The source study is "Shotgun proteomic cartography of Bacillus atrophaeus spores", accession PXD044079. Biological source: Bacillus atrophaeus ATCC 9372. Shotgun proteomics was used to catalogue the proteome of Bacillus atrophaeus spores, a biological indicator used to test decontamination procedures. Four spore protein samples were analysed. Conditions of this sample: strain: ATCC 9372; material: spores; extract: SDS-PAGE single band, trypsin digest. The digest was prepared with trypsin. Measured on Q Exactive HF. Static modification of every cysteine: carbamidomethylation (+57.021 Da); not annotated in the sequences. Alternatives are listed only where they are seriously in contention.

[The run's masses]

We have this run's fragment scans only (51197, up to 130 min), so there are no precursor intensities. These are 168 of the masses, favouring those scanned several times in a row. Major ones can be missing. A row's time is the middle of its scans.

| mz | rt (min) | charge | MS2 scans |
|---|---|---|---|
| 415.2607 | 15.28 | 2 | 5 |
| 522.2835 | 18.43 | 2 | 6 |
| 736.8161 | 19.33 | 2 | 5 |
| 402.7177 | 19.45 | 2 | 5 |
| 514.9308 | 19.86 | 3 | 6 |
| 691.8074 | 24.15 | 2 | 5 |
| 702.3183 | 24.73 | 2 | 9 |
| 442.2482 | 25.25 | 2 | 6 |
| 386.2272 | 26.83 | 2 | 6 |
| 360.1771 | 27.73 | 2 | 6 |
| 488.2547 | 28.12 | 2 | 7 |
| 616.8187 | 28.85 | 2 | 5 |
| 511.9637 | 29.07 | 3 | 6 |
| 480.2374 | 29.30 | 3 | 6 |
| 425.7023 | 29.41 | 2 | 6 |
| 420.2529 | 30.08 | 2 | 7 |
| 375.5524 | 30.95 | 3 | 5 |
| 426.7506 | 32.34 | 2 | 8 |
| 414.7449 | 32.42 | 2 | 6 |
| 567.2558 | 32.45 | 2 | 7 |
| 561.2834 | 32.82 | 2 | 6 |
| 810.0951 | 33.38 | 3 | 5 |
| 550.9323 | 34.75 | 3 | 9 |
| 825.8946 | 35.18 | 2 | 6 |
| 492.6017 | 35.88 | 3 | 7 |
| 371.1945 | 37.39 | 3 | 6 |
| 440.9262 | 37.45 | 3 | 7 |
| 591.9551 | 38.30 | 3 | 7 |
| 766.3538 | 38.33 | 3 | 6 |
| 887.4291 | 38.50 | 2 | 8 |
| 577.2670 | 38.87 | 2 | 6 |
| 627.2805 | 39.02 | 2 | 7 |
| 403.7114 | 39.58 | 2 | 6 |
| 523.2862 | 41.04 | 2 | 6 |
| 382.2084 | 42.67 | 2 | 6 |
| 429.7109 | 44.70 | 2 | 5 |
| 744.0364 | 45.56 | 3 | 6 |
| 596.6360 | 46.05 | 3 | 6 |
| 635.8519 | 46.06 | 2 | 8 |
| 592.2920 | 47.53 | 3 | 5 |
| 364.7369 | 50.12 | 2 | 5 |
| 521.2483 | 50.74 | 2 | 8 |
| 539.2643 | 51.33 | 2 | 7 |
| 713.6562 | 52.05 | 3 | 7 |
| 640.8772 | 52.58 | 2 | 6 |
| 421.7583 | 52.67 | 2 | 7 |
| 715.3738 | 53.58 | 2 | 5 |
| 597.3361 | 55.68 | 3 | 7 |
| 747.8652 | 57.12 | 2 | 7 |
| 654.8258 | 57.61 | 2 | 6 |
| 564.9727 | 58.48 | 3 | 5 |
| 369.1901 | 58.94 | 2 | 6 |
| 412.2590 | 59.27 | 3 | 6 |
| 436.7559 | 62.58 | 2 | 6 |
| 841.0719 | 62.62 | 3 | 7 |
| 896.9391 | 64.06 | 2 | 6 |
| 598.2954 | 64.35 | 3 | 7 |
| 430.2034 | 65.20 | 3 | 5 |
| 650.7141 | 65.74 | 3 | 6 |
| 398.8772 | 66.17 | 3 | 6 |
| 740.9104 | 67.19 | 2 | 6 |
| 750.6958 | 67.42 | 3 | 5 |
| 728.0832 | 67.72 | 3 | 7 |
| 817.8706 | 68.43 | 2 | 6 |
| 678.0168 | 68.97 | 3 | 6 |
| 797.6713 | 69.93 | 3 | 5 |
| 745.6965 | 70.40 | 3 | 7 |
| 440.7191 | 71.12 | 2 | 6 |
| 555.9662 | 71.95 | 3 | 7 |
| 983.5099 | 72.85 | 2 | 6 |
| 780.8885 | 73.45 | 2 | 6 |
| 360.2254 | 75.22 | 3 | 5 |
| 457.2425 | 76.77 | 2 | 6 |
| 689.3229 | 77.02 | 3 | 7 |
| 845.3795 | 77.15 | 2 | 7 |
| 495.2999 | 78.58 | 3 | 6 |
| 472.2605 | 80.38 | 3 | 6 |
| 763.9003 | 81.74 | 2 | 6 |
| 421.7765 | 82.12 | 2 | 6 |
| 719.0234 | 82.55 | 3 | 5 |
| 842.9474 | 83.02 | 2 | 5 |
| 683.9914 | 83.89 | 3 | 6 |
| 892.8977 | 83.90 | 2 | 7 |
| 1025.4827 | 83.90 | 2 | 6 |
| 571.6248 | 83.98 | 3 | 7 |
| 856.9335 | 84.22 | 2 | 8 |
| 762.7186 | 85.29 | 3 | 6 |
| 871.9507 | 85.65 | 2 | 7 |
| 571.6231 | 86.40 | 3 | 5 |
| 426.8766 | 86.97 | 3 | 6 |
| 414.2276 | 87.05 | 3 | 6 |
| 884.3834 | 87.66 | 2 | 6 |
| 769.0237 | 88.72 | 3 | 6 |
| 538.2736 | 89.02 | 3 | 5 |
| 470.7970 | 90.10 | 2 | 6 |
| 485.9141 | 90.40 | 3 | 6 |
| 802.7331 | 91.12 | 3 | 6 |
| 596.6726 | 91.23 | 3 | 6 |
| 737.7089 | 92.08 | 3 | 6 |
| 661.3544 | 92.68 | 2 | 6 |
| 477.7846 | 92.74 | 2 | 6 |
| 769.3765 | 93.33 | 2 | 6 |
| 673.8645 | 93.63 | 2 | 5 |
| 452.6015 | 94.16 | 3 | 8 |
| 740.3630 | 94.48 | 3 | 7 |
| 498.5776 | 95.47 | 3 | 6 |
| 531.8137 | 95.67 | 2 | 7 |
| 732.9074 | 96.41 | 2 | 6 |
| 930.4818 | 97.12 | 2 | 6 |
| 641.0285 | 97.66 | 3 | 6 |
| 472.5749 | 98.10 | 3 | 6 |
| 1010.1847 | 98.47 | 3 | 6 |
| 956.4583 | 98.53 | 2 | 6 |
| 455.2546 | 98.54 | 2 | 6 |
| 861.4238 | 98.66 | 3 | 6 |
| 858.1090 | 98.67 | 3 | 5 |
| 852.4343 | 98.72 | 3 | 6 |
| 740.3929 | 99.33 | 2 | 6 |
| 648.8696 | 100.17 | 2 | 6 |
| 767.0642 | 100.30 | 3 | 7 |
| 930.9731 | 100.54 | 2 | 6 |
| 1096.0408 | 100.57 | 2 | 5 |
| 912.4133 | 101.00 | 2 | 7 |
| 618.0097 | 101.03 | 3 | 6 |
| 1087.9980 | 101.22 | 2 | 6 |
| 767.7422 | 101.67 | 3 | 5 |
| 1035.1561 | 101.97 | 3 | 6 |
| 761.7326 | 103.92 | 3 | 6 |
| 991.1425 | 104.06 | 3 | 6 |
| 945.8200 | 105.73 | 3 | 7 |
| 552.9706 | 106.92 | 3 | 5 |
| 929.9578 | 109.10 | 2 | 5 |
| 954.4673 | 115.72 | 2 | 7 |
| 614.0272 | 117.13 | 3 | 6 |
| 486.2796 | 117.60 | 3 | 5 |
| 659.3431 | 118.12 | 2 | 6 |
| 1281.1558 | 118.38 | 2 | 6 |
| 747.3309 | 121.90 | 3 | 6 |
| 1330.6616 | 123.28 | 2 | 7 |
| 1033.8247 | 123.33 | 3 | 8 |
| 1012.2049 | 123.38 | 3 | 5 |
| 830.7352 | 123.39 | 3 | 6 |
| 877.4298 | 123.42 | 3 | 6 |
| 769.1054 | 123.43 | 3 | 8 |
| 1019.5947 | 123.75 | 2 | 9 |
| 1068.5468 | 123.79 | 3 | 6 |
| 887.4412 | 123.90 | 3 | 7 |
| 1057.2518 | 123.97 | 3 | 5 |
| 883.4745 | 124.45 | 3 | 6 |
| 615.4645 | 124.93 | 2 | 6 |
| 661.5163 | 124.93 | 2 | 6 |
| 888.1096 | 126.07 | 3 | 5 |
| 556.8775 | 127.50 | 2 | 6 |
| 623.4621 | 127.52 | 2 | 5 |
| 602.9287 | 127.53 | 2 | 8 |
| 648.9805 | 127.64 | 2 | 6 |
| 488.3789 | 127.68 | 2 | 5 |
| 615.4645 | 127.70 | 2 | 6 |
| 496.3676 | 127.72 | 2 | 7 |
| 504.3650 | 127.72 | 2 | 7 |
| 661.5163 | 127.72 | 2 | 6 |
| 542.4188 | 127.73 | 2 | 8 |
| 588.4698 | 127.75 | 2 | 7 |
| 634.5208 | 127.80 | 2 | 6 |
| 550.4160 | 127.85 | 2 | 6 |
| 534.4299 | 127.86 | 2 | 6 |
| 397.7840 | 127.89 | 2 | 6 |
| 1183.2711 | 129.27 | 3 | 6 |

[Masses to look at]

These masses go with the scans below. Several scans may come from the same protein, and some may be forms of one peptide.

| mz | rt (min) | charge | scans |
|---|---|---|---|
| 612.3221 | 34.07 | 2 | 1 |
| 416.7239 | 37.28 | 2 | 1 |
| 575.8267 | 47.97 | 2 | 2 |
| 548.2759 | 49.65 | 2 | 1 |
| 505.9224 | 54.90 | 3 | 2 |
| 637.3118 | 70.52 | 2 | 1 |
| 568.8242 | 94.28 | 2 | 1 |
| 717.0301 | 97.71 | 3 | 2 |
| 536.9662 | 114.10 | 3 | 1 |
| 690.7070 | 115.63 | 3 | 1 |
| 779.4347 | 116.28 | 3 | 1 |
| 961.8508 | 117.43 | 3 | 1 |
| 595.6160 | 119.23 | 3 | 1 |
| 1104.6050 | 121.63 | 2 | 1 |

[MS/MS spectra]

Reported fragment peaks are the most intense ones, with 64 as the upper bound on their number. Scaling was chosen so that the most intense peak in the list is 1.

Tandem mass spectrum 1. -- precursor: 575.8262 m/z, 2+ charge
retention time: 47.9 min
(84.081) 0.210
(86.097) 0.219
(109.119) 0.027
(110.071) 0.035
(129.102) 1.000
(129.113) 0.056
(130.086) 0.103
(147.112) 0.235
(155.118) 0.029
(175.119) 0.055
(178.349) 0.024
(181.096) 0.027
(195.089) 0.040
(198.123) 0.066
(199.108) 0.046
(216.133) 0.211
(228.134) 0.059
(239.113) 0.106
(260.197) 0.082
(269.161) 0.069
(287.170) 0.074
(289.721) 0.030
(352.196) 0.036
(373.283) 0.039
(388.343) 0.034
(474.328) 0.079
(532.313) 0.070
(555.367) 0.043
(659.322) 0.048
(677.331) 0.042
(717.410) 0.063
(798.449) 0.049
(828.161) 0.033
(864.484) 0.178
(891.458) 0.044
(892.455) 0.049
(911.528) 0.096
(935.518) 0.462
Sequence: SKAFNETLLK
How sure: 99%
Peak annotations: 84.081 = imm. K-17, 86.097 = imm. L/I, 129.102 = y1-18, 130.086 = y1-17, 147.112 = y1, 198.123 = b2-18, 199.108 = b2-17, 216.133 = b2, 260.197 = y2, 269.161 = b3-18, 287.170 = b3, 373.283 = y3, 474.328 = y4, 532.313 = y9^2, 659.322 = b6-18, 677.331 = b6, 717.410 = y6, 864.484 = y7, 891.458 = b8, 892.455 = b8 iso1, 935.518 = y8

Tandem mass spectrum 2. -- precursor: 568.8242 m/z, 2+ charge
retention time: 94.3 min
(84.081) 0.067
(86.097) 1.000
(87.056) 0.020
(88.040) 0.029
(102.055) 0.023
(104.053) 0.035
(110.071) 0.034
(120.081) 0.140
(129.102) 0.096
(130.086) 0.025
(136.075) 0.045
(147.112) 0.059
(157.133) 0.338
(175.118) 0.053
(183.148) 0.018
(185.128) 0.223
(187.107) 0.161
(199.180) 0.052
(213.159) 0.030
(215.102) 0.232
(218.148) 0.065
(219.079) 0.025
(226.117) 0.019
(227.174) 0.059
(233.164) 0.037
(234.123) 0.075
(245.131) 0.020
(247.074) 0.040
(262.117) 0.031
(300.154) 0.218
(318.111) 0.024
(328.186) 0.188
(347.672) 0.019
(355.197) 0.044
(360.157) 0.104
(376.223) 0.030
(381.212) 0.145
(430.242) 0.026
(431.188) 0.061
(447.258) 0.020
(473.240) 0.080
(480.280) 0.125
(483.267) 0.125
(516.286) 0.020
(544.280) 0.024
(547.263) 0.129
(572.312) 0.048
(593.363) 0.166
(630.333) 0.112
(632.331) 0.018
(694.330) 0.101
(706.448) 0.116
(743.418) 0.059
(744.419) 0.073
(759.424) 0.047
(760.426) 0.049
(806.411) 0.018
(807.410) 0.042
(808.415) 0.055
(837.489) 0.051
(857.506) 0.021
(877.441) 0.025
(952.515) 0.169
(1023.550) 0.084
Sequence: LADMIIVYAK
How sure: 99%
Peak annotations: 84.081 = imm. K-17, 86.097 = imm. L/I, 88.040 = imm. D, 104.053 = imm. M, 129.102 = y1-18, 130.086 = y1-17, 136.075 = imm. Y, 147.112 = y1, 157.133 = a2, 185.128 = b2, 199.180 = internal-II-28, 213.159 = internal-IV, 218.148 = y2, 219.079 = internal-DM-28, 227.174 = internal-II, 245.131 = internal-MI, 247.074 = internal-DM, 300.154 = b3, 318.111 = internal-ADM, 360.157 = internal-DMI, 376.223 = internal-IVY, 381.212 = y3, 447.258 = internal-IVYA, 473.240 = internal-DMII, 480.280 = y4, 516.286 = a5, 544.280 = b5, 593.363 = y5, 706.448 = y6, 837.489 = y7, 952.515 = y8, 1023.550 = y9

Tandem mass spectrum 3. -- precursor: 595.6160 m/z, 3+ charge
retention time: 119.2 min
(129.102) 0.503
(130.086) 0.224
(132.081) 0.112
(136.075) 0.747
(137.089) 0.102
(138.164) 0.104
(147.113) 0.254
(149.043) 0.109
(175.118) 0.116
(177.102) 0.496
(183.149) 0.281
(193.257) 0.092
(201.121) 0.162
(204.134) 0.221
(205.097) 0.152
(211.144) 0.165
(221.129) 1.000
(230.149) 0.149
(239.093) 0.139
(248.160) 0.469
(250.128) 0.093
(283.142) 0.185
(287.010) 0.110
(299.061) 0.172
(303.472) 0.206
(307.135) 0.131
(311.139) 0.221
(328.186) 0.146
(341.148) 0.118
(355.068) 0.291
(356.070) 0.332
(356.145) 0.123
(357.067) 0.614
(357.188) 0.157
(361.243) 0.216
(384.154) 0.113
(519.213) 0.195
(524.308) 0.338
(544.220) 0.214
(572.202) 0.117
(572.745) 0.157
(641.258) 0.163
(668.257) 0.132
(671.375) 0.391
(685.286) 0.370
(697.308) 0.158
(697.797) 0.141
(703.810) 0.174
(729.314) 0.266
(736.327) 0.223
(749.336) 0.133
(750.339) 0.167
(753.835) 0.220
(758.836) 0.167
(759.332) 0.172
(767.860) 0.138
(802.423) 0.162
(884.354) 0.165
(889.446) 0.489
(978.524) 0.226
Sequence: unassigned

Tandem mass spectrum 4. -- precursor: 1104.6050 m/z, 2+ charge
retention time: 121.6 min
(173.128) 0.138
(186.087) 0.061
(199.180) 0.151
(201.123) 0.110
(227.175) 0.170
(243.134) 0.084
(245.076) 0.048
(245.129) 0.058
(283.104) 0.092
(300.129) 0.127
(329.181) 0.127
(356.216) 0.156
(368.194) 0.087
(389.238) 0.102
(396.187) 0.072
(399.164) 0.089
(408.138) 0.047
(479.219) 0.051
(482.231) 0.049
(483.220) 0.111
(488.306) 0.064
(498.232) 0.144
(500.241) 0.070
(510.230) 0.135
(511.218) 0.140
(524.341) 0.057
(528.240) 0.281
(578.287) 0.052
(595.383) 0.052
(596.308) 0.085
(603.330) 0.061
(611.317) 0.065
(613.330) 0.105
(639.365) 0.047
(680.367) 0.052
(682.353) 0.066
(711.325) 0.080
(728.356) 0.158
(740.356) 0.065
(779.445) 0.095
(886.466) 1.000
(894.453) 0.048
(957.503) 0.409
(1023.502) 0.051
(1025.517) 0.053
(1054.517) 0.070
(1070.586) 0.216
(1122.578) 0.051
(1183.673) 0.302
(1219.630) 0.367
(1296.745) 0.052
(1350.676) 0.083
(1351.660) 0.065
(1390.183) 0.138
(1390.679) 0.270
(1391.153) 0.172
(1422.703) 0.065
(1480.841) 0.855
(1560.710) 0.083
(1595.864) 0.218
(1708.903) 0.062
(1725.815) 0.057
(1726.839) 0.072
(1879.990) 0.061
Sequence: TVQGNLDPSILLAPWDVIEK
How sure: 99%
Peak annotations: 173.128 = a2, 186.087 = internal-QG, 199.180 = internal-IL-28, 201.123 = b2, 227.175 = internal-IL, 243.134 = internal-IE, 300.129 = internal-QGN, 329.181 = b3, 368.194 = b4-18, 389.238 = y3, 399.164 = internal-PWD, 482.231 = b5-18, 483.220 = b5-17, 488.306 = y4, 498.232 = internal-PWDV, 500.241 = b5, 524.341 = internal-PSILL, 595.383 = internal-PSILLA, 596.308 = b6-17, 603.330 = y5, 611.317 = internal-PWDVI, 613.330 = b6, 711.325 = b7-17, 728.356 = b7, 740.356 = internal-PWDVIE, 886.466 = y7, 957.503 = y8, 1025.517 = b10, 1070.586 = y9, 1183.673 = y10, 1296.745 = y11, 1480.841 = y13, 1595.864 = y14, 1879.990 = y17

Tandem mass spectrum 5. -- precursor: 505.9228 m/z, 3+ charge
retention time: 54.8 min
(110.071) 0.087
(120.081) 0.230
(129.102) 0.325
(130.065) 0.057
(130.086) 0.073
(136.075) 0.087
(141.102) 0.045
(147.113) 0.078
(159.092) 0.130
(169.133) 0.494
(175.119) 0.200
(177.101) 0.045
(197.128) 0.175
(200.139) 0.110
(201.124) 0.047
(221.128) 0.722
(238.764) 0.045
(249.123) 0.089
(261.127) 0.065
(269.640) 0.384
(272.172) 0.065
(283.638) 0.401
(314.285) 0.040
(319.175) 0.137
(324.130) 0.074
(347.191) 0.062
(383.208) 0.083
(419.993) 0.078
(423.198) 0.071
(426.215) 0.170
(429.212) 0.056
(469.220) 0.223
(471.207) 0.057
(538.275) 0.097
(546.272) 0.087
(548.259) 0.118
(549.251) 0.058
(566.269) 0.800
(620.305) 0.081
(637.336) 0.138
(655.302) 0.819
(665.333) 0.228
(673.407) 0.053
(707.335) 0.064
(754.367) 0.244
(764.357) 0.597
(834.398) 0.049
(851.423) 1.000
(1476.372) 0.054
Sequence: GGKADHVPVWYMR
How sure: 99%
Peak annotations: 110.071 = imm. H, 136.075 = imm. Y, 159.092 = imm. W, 169.133 = internal-VP-28, 175.119 = y1, 197.128 = internal-VP, 200.139 = internal-KA, 283.638 = b6^2, 324.130 = internal-ADH, 383.208 = internal-PVW, 423.198 = internal-ADHV, 426.215 = y6^2, 429.212 = b5, 469.220 = y3, 538.275 = a6, 546.272 = internal-PVWY, 548.259 = b6-18, 566.269 = b6, 655.302 = y4, 665.333 = b7, 754.367 = y5, 834.398 = y6-17, 851.423 = y6
Apparently also in the isolation window: TFGSSWAEK/2 at m/z 506.74, with 147.113 = y1, 249.123 = b2, 347.191 = y3, 620.305 = y5, 707.335 = y6, 764.357 = y7

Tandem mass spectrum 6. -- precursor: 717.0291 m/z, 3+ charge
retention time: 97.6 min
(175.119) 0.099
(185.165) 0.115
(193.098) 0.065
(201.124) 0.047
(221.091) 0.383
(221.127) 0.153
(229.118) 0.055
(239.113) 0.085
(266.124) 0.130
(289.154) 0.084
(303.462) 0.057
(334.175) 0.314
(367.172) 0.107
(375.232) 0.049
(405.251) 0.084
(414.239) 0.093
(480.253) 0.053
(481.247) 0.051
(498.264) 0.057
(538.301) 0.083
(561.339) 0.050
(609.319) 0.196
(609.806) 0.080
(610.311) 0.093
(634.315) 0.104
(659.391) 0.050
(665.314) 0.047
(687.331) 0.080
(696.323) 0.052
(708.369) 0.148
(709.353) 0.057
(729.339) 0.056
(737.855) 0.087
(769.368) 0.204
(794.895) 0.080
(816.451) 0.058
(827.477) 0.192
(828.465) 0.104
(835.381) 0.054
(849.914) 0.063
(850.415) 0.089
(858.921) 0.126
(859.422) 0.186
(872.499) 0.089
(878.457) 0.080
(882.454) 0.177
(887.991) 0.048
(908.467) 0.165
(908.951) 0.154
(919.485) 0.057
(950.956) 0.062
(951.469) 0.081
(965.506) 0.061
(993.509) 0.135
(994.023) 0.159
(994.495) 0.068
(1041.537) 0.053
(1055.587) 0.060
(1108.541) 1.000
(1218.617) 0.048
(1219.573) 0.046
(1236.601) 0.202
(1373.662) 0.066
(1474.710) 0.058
Sequence: YGLVEITHQPELCAYVTR
How sure: 99%
Peak annotations: 175.119 = y1, 193.098 = a2, 201.124 = internal-VT, 221.091 = b2, 229.118 = internal-VE, 239.113 = internal-TH, 266.124 = internal-HQ, 334.175 = b3, 367.172 = internal-THQ, 375.232 = y3, 480.253 = internal-ITHQ, 538.301 = y4, 609.806 = y10-18^2, 610.311 = y10-18^2 iso1, 634.315 = b11^2, 687.331 = y11^2, 729.339 = y12-17^2, 737.855 = y12^2, 769.368 = y6, 849.914 = y14-18^2, 850.415 = y14-17^2, 858.921 = y14^2, 859.422 = y14^2 iso1, 882.454 = y7, 908.467 = y15^2, 993.509 = y17^2, 1041.537 = b9, 1108.541 = y9, 1218.617 = y10-18, 1219.573 = y10-17, 1236.601 = y10, 1373.662 = y11, 1474.710 = y12

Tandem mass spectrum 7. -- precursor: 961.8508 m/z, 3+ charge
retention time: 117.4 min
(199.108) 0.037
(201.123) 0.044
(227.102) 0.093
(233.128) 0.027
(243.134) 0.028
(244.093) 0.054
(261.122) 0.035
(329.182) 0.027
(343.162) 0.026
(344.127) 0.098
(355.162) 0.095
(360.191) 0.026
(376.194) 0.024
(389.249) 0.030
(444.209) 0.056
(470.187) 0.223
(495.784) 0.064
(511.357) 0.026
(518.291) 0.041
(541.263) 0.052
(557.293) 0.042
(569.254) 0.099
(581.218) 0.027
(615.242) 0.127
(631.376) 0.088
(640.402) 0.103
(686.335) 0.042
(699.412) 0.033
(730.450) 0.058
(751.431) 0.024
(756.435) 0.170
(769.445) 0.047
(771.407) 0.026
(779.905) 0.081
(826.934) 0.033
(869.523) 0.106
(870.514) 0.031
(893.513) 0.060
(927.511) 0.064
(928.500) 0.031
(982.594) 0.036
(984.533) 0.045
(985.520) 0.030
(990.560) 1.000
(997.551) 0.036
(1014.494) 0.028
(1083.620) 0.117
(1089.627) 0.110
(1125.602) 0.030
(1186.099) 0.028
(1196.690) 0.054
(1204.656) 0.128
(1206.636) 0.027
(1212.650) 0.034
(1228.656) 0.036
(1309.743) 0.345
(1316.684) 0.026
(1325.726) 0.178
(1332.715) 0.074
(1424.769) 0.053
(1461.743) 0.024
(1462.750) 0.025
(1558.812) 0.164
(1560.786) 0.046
Sequence: SLQDIEKLGVLEPEQDVPYVLETIR
How sure: 99%
Peak annotations: 199.108 = internal-EP-28, 201.123 = b2, 227.102 = internal-EP, 233.128 = internal-PY-28, 243.134 = internal-IE, 244.093 = internal-QD, 261.122 = internal-PY, 329.182 = b3, 343.162 = internal-QDV, 355.162 = internal-PEQ, 360.191 = internal-VPY, 389.249 = y3, 444.209 = b4, 470.187 = internal-PEQD, 495.784 = y8^2, 518.291 = y4, 557.293 = b5, 569.254 = internal-PEQDV, 631.376 = y5, 686.335 = b6, 730.450 = y6, 779.905 = y13^2, 893.513 = y7, 927.511 = b8, 984.533 = b9, 990.560 = y8, 1089.627 = y9, 1196.690 = b11, 1204.656 = y10, 1325.726 = b12, 1332.715 = y11, 1461.743 = y12, 1462.750 = y12 iso1, 1558.812 = y13

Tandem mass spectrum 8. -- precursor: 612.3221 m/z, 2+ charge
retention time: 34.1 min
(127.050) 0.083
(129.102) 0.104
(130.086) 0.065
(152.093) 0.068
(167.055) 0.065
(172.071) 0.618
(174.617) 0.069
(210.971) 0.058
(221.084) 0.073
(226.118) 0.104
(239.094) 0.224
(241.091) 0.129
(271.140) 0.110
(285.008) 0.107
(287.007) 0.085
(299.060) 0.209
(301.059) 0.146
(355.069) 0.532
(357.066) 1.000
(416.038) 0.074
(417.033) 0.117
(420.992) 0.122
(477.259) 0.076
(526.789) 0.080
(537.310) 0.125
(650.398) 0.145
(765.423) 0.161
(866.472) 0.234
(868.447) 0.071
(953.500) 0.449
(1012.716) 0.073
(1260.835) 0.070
Sequence: GNVSTDLAYRK
How sure: 99%
Peak annotations: 129.102 = y1-18, 130.086 = y1-17, 172.071 = b2, 271.140 = b3, 477.259 = y8^2, 526.789 = y9^2, 537.310 = y4, 650.398 = y5, 765.423 = y6, 866.472 = y7, 953.500 = y8

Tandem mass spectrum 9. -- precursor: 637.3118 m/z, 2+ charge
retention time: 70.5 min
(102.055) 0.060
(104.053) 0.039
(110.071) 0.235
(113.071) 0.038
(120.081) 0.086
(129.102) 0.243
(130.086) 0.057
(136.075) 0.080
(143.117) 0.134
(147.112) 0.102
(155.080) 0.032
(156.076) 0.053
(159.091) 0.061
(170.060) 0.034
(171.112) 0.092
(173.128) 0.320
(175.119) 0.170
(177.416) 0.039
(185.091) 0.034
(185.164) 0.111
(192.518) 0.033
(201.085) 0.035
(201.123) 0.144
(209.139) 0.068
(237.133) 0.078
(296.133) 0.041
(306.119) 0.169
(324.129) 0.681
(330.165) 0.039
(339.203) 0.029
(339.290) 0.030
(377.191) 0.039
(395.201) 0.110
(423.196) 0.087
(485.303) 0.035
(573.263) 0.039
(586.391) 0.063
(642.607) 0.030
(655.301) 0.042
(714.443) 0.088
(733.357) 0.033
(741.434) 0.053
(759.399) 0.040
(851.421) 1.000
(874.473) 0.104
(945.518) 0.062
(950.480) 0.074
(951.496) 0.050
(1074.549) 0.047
Relative to scan 5, the neutral mass is about 242.14 Da lighter. The peaks in common include scan 5's y1, y4 and y6. Shifted by that mass: scan 5's b6 to 324.129 (b3 here), b7 to 423.196 (b4 here).
Sequence: ADHVPVWYMR
How sure: 90%
Peak annotations: 104.053 = imm. M, 110.071 = imm. H, 136.075 = imm. Y, 159.091 = imm. W, 175.119 = y1, 209.139 = internal-HV-28, 237.133 = internal-HV, 296.133 = a3, 306.119 = b3-18, 324.129 = b3, 395.201 = a4, 423.196 = b4, 655.301 = y4, 851.421 = y6, 950.480 = y7
Apparently also in the isolation window: SIEACGAAGLVVK/2 at m/z 637.84, with 147.112 = y1, 201.123 = b2, 330.165 = b3, 586.391 = y6, 714.443 = y8, 874.473 = y9, 945.518 = y10

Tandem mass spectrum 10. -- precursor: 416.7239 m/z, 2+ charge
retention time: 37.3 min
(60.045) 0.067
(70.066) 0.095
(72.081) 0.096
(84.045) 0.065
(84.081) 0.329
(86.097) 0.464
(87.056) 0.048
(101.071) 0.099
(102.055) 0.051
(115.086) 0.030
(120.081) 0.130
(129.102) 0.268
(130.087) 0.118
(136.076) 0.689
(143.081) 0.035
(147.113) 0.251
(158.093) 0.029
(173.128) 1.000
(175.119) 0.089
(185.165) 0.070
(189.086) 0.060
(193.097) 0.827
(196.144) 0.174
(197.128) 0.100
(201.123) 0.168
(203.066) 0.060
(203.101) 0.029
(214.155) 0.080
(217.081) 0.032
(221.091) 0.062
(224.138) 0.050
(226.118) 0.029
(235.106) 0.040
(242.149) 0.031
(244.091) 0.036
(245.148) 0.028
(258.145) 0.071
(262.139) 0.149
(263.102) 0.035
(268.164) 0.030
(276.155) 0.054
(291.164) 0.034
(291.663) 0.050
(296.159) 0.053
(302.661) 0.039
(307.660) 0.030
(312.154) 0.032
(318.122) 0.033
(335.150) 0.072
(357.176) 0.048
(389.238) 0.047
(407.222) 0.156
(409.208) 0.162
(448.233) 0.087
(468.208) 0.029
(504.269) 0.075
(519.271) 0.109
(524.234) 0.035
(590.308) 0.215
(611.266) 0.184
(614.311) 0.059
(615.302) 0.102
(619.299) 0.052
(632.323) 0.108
Sequence: SLQDIEK
How sure: 98%
Peak annotations: 60.045 = a1, 84.045 = imm. E-18, 84.081 = imm. K-17, 86.097 = imm. L/I, 101.071 = imm. Q, 102.055 = imm. E, 129.102 = y1-18, 130.087 = y1-17, 147.113 = y1, 173.128 = a2, 201.123 = b2, 258.145 = y2-18, 276.155 = y2, 307.660 = y5-18^2, 312.154 = b3-17, 357.176 = internal-LQD, 389.238 = y3, 504.269 = y4, 614.311 = y5-18, 615.302 = y5-17, 632.323 = y5

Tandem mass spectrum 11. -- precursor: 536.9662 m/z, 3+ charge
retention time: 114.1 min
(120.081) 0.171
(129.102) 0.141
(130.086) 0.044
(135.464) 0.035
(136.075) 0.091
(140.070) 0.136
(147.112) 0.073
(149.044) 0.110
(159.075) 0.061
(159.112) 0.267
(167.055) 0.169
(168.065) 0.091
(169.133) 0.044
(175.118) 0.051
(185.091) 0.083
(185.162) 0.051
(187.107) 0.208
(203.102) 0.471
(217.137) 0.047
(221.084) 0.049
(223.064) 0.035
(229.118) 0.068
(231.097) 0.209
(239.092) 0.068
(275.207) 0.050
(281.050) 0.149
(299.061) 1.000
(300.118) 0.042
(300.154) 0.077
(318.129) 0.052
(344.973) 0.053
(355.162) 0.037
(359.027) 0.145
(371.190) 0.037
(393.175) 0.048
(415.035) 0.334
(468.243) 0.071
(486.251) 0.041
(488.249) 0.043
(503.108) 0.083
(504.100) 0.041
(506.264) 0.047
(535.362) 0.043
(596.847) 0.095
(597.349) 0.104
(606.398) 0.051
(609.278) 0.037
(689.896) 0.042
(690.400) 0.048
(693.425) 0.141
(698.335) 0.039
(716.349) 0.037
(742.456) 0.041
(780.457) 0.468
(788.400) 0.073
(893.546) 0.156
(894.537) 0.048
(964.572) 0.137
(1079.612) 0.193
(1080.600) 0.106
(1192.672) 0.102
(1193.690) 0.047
Sequence: TESVLDAISSAFLKK
How sure: 99%
Peak annotations: 120.081 = imm. F, 129.102 = y1-18, 130.086 = y1-17, 147.112 = y1, 203.102 = a2, 231.097 = b2, 275.207 = y2, 300.118 = b3-18, 300.154 = internal-LDA, 318.129 = b3, 393.175 = internal-SSAF, 535.362 = y4, 596.847 = y11^2, 597.349 = y11^2 iso1, 606.398 = y5, 689.896 = y13^2, 690.400 = y13^2 iso1, 693.425 = y6, 698.335 = b7-18, 716.349 = b7, 780.457 = y7, 893.546 = y8, 964.572 = y9, 1079.612 = y10, 1192.672 = y11

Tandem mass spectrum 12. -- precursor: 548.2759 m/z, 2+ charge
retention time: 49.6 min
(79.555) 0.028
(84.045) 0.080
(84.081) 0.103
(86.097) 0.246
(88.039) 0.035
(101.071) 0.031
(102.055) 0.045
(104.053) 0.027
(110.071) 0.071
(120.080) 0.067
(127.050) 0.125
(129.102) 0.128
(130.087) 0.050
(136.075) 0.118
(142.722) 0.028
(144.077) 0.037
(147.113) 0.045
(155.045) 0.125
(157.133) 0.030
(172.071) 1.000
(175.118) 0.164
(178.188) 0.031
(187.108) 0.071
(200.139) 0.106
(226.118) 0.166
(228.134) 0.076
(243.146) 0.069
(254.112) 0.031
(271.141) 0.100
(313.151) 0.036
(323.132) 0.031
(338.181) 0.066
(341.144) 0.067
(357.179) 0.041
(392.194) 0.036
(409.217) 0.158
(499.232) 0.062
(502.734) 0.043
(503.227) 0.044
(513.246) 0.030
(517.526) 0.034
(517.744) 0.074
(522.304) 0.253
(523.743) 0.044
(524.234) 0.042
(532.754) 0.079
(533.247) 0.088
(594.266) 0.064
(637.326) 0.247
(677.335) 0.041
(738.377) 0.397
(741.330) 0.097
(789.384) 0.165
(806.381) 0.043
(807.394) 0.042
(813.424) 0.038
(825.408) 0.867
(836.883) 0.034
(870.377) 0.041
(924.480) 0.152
Compared with scan 8, this peptide measures about 128.09 Da lighter. Shared peaks include that scan's b2 and b3. Moved by the same mass: that scan's y4 to 409.217 (y3 here), y5 to 522.304 (y4 here), y6 to 637.326 (y5 here), y7 to 738.377 (y6 here), y8 to 825.408 (y7 here).
Sequence: GNVSTDLAYR
How sure: 99%
Peak annotations: 86.097 = imm. L/I, 88.039 = imm. D, 136.075 = imm. Y, 144.077 = a2, 155.045 = b2-17, 172.071 = b2, 175.118 = y1, 187.108 = internal-VS, 243.146 = a3, 254.112 = b3-17, 271.141 = b3, 338.181 = y2, 341.144 = b4-17, 392.194 = y3-17, 409.217 = y3, 522.304 = y4, 637.326 = y5, 738.377 = y6, 741.330 = b8-17, 807.394 = y7-18, 825.408 = y7, 924.480 = y8

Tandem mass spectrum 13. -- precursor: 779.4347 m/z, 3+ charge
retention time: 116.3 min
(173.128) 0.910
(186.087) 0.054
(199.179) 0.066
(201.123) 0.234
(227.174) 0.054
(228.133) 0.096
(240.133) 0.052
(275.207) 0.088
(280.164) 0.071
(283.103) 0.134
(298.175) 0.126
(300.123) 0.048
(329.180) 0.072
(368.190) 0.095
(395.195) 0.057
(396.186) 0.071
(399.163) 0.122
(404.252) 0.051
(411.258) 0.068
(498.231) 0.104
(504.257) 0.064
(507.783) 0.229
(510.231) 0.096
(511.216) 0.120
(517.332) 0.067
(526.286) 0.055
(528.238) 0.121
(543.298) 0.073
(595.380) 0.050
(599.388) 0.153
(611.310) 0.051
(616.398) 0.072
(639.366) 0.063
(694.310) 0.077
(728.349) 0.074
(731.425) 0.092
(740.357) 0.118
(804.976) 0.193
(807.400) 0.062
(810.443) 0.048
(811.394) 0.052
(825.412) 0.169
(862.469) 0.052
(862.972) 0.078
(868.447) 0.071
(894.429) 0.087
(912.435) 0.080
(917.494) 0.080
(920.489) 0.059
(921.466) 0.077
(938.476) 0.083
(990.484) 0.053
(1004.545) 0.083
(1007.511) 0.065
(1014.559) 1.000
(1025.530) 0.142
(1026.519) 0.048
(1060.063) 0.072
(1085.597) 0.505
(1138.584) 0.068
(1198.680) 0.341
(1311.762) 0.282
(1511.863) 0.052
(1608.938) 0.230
Against scan 4, this peptide measures about 128.09 Da heavier. The peaks in common include that scan's b2, b3, b7 and b10. Shifted by that mass: that scan's y3 to 517.332 (y4 here), y4 to 616.398 (y5 here), y5 to 731.425 (y6 here), y7 to 1014.559 (y8 here), y8 to 1085.597 (y9 here).
Sequence: TVQGNLDPSILLAPWDVIEKK
How sure: 99%
Peak annotations: 173.128 = a2, 186.087 = internal-QG, 199.179 = internal-IL-28, 201.123 = b2, 227.174 = internal-IL, 228.133 = internal-VQ, 275.207 = y2, 280.164 = internal-PSI-18, 298.175 = internal-PSI, 329.180 = b3, 368.190 = b4-18, 399.163 = internal-PWD, 404.252 = y3, 411.258 = internal-PSIL, 498.231 = internal-PWDV, 507.783 = y8^2, 517.332 = y4, 543.298 = y9^2, 595.380 = internal-PSILLA, 599.388 = y5-17, 616.398 = y5, 728.349 = b7, 731.425 = y6, 740.357 = internal-PWDVIE, 804.976 = y14^2, 807.400 = b8-18, 825.412 = b8, 862.469 = y15^2, 862.972 = y15^2 iso1, 894.429 = b9-18, 912.435 = b9, 917.494 = y7, 1004.545 = y18^2, 1007.511 = b10-18, 1014.559 = y8, 1025.530 = b10, 1060.063 = y19-17^2, 1085.597 = y9, 1198.680 = y10, 1311.762 = y11, 1511.863 = y13, 1608.938 = y14

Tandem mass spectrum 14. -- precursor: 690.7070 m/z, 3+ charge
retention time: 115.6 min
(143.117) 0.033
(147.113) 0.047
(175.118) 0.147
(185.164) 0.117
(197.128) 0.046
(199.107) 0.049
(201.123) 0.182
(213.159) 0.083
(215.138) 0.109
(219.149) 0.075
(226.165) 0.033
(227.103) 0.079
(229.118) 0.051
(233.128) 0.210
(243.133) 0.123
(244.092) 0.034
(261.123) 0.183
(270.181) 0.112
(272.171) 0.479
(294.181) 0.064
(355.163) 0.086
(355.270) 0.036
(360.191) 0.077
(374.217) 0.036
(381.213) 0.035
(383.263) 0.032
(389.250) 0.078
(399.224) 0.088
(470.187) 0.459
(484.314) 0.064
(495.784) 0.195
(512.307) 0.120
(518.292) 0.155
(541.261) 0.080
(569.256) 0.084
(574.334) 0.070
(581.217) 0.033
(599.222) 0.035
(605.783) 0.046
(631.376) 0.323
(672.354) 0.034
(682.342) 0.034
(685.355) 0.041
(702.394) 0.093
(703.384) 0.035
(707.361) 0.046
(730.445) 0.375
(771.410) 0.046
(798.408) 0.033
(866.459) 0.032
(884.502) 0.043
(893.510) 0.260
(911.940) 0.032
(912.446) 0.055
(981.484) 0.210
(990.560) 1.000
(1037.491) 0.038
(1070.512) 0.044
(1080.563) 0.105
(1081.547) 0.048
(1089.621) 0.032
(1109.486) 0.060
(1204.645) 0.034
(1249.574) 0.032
Against scan 7, the neutral mass is about 813.43 Da lighter. The peaks in common include scan 7's y4, y5, y6, y7, y8, y8^2, y9 and y10. Moved by the same mass: that scan's b11 to 383.263 (b4 here), b12 to 512.307 (b5 here).
Sequence: LGVLEPEQDVPYVLETIR
How sure: 99%
Peak annotations: 143.117 = a2, 175.118 = y1, 185.164 = internal-VL-28, 197.128 = internal-VP, 199.107 = internal-EP-28, 213.159 = internal-VL, 215.138 = internal-TI, 227.103 = internal-EP, 233.128 = internal-PY-28, 243.133 = internal-LE, 244.092 = internal-QD, 261.123 = internal-PY, 270.181 = b3, 355.163 = internal-PEQ, 355.270 = a4, 360.191 = internal-VPY, 383.263 = b4, 389.250 = y3, 399.224 = internal-GVLE, 470.187 = internal-PEQD, 484.314 = a5, 495.784 = y8^2, 512.307 = b5, 518.292 = y4, 569.256 = internal-PEQDV, 631.376 = y5, 730.445 = y6, 866.459 = b8, 893.510 = y7, 981.484 = b9, 990.560 = y8, 1080.563 = b10, 1089.621 = y9, 1204.645 = y10

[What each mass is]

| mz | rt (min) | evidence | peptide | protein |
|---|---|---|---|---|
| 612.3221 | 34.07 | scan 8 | GNVSTDLAYRK | Cytochrome c oxidase, subunit IVB (A0ABM5LVW6) |
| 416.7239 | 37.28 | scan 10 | SLQDIEK | hemE |
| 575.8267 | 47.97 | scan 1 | SKAFNETLLK | hemE |
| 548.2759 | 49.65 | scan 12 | GNVSTDLAYR | Cytochrome c oxidase, subunit IVB (A0ABM5LVW6) |
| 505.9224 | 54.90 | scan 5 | GGKADHVPVWYMR | hemE |
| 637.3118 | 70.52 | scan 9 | ADHVPVWYMR | hemE |
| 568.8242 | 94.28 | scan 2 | LADMIIVYAK | hemE |
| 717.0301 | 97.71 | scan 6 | YGLVEITHQPELCAYVTR | hemE |
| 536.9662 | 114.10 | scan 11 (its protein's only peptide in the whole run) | TESVLDAISSAFLKK | Hydrolase involved in teichuronic acid synthesis (A0ABM5M1M2) (rests on one peptide) |
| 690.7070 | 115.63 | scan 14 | LGVLEPEQDVPYVLETIR | hemE |
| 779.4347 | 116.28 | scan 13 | TVQGNLDPSILLAPWDVIEKK | hemE |
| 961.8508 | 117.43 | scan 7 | SLQDIEKLGVLEPEQDVPYVLETIR | hemE |
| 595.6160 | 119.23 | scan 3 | no label | - |
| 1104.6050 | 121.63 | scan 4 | TVQGNLDPSILLAPWDVIEK | hemE |

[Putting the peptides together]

- Scans 1, 2, 4, 5, 6, 7, 9, 10, 13 and 14: 10 peptides of Uroporphyrinogen decarboxylase (hemE, A0ABM5LUQ1). These scans cover residues 2-11, 15-27, 43-60, 104-128, 183-192 and 280-300 of its 351 residues.
- Scans 8 and 12: 2 peptides of Cytochrome c oxidase, subunit IVB (BATR1942_05235, A0ABM5LVW6). These scans cover residues 8-18 of its 110 residues.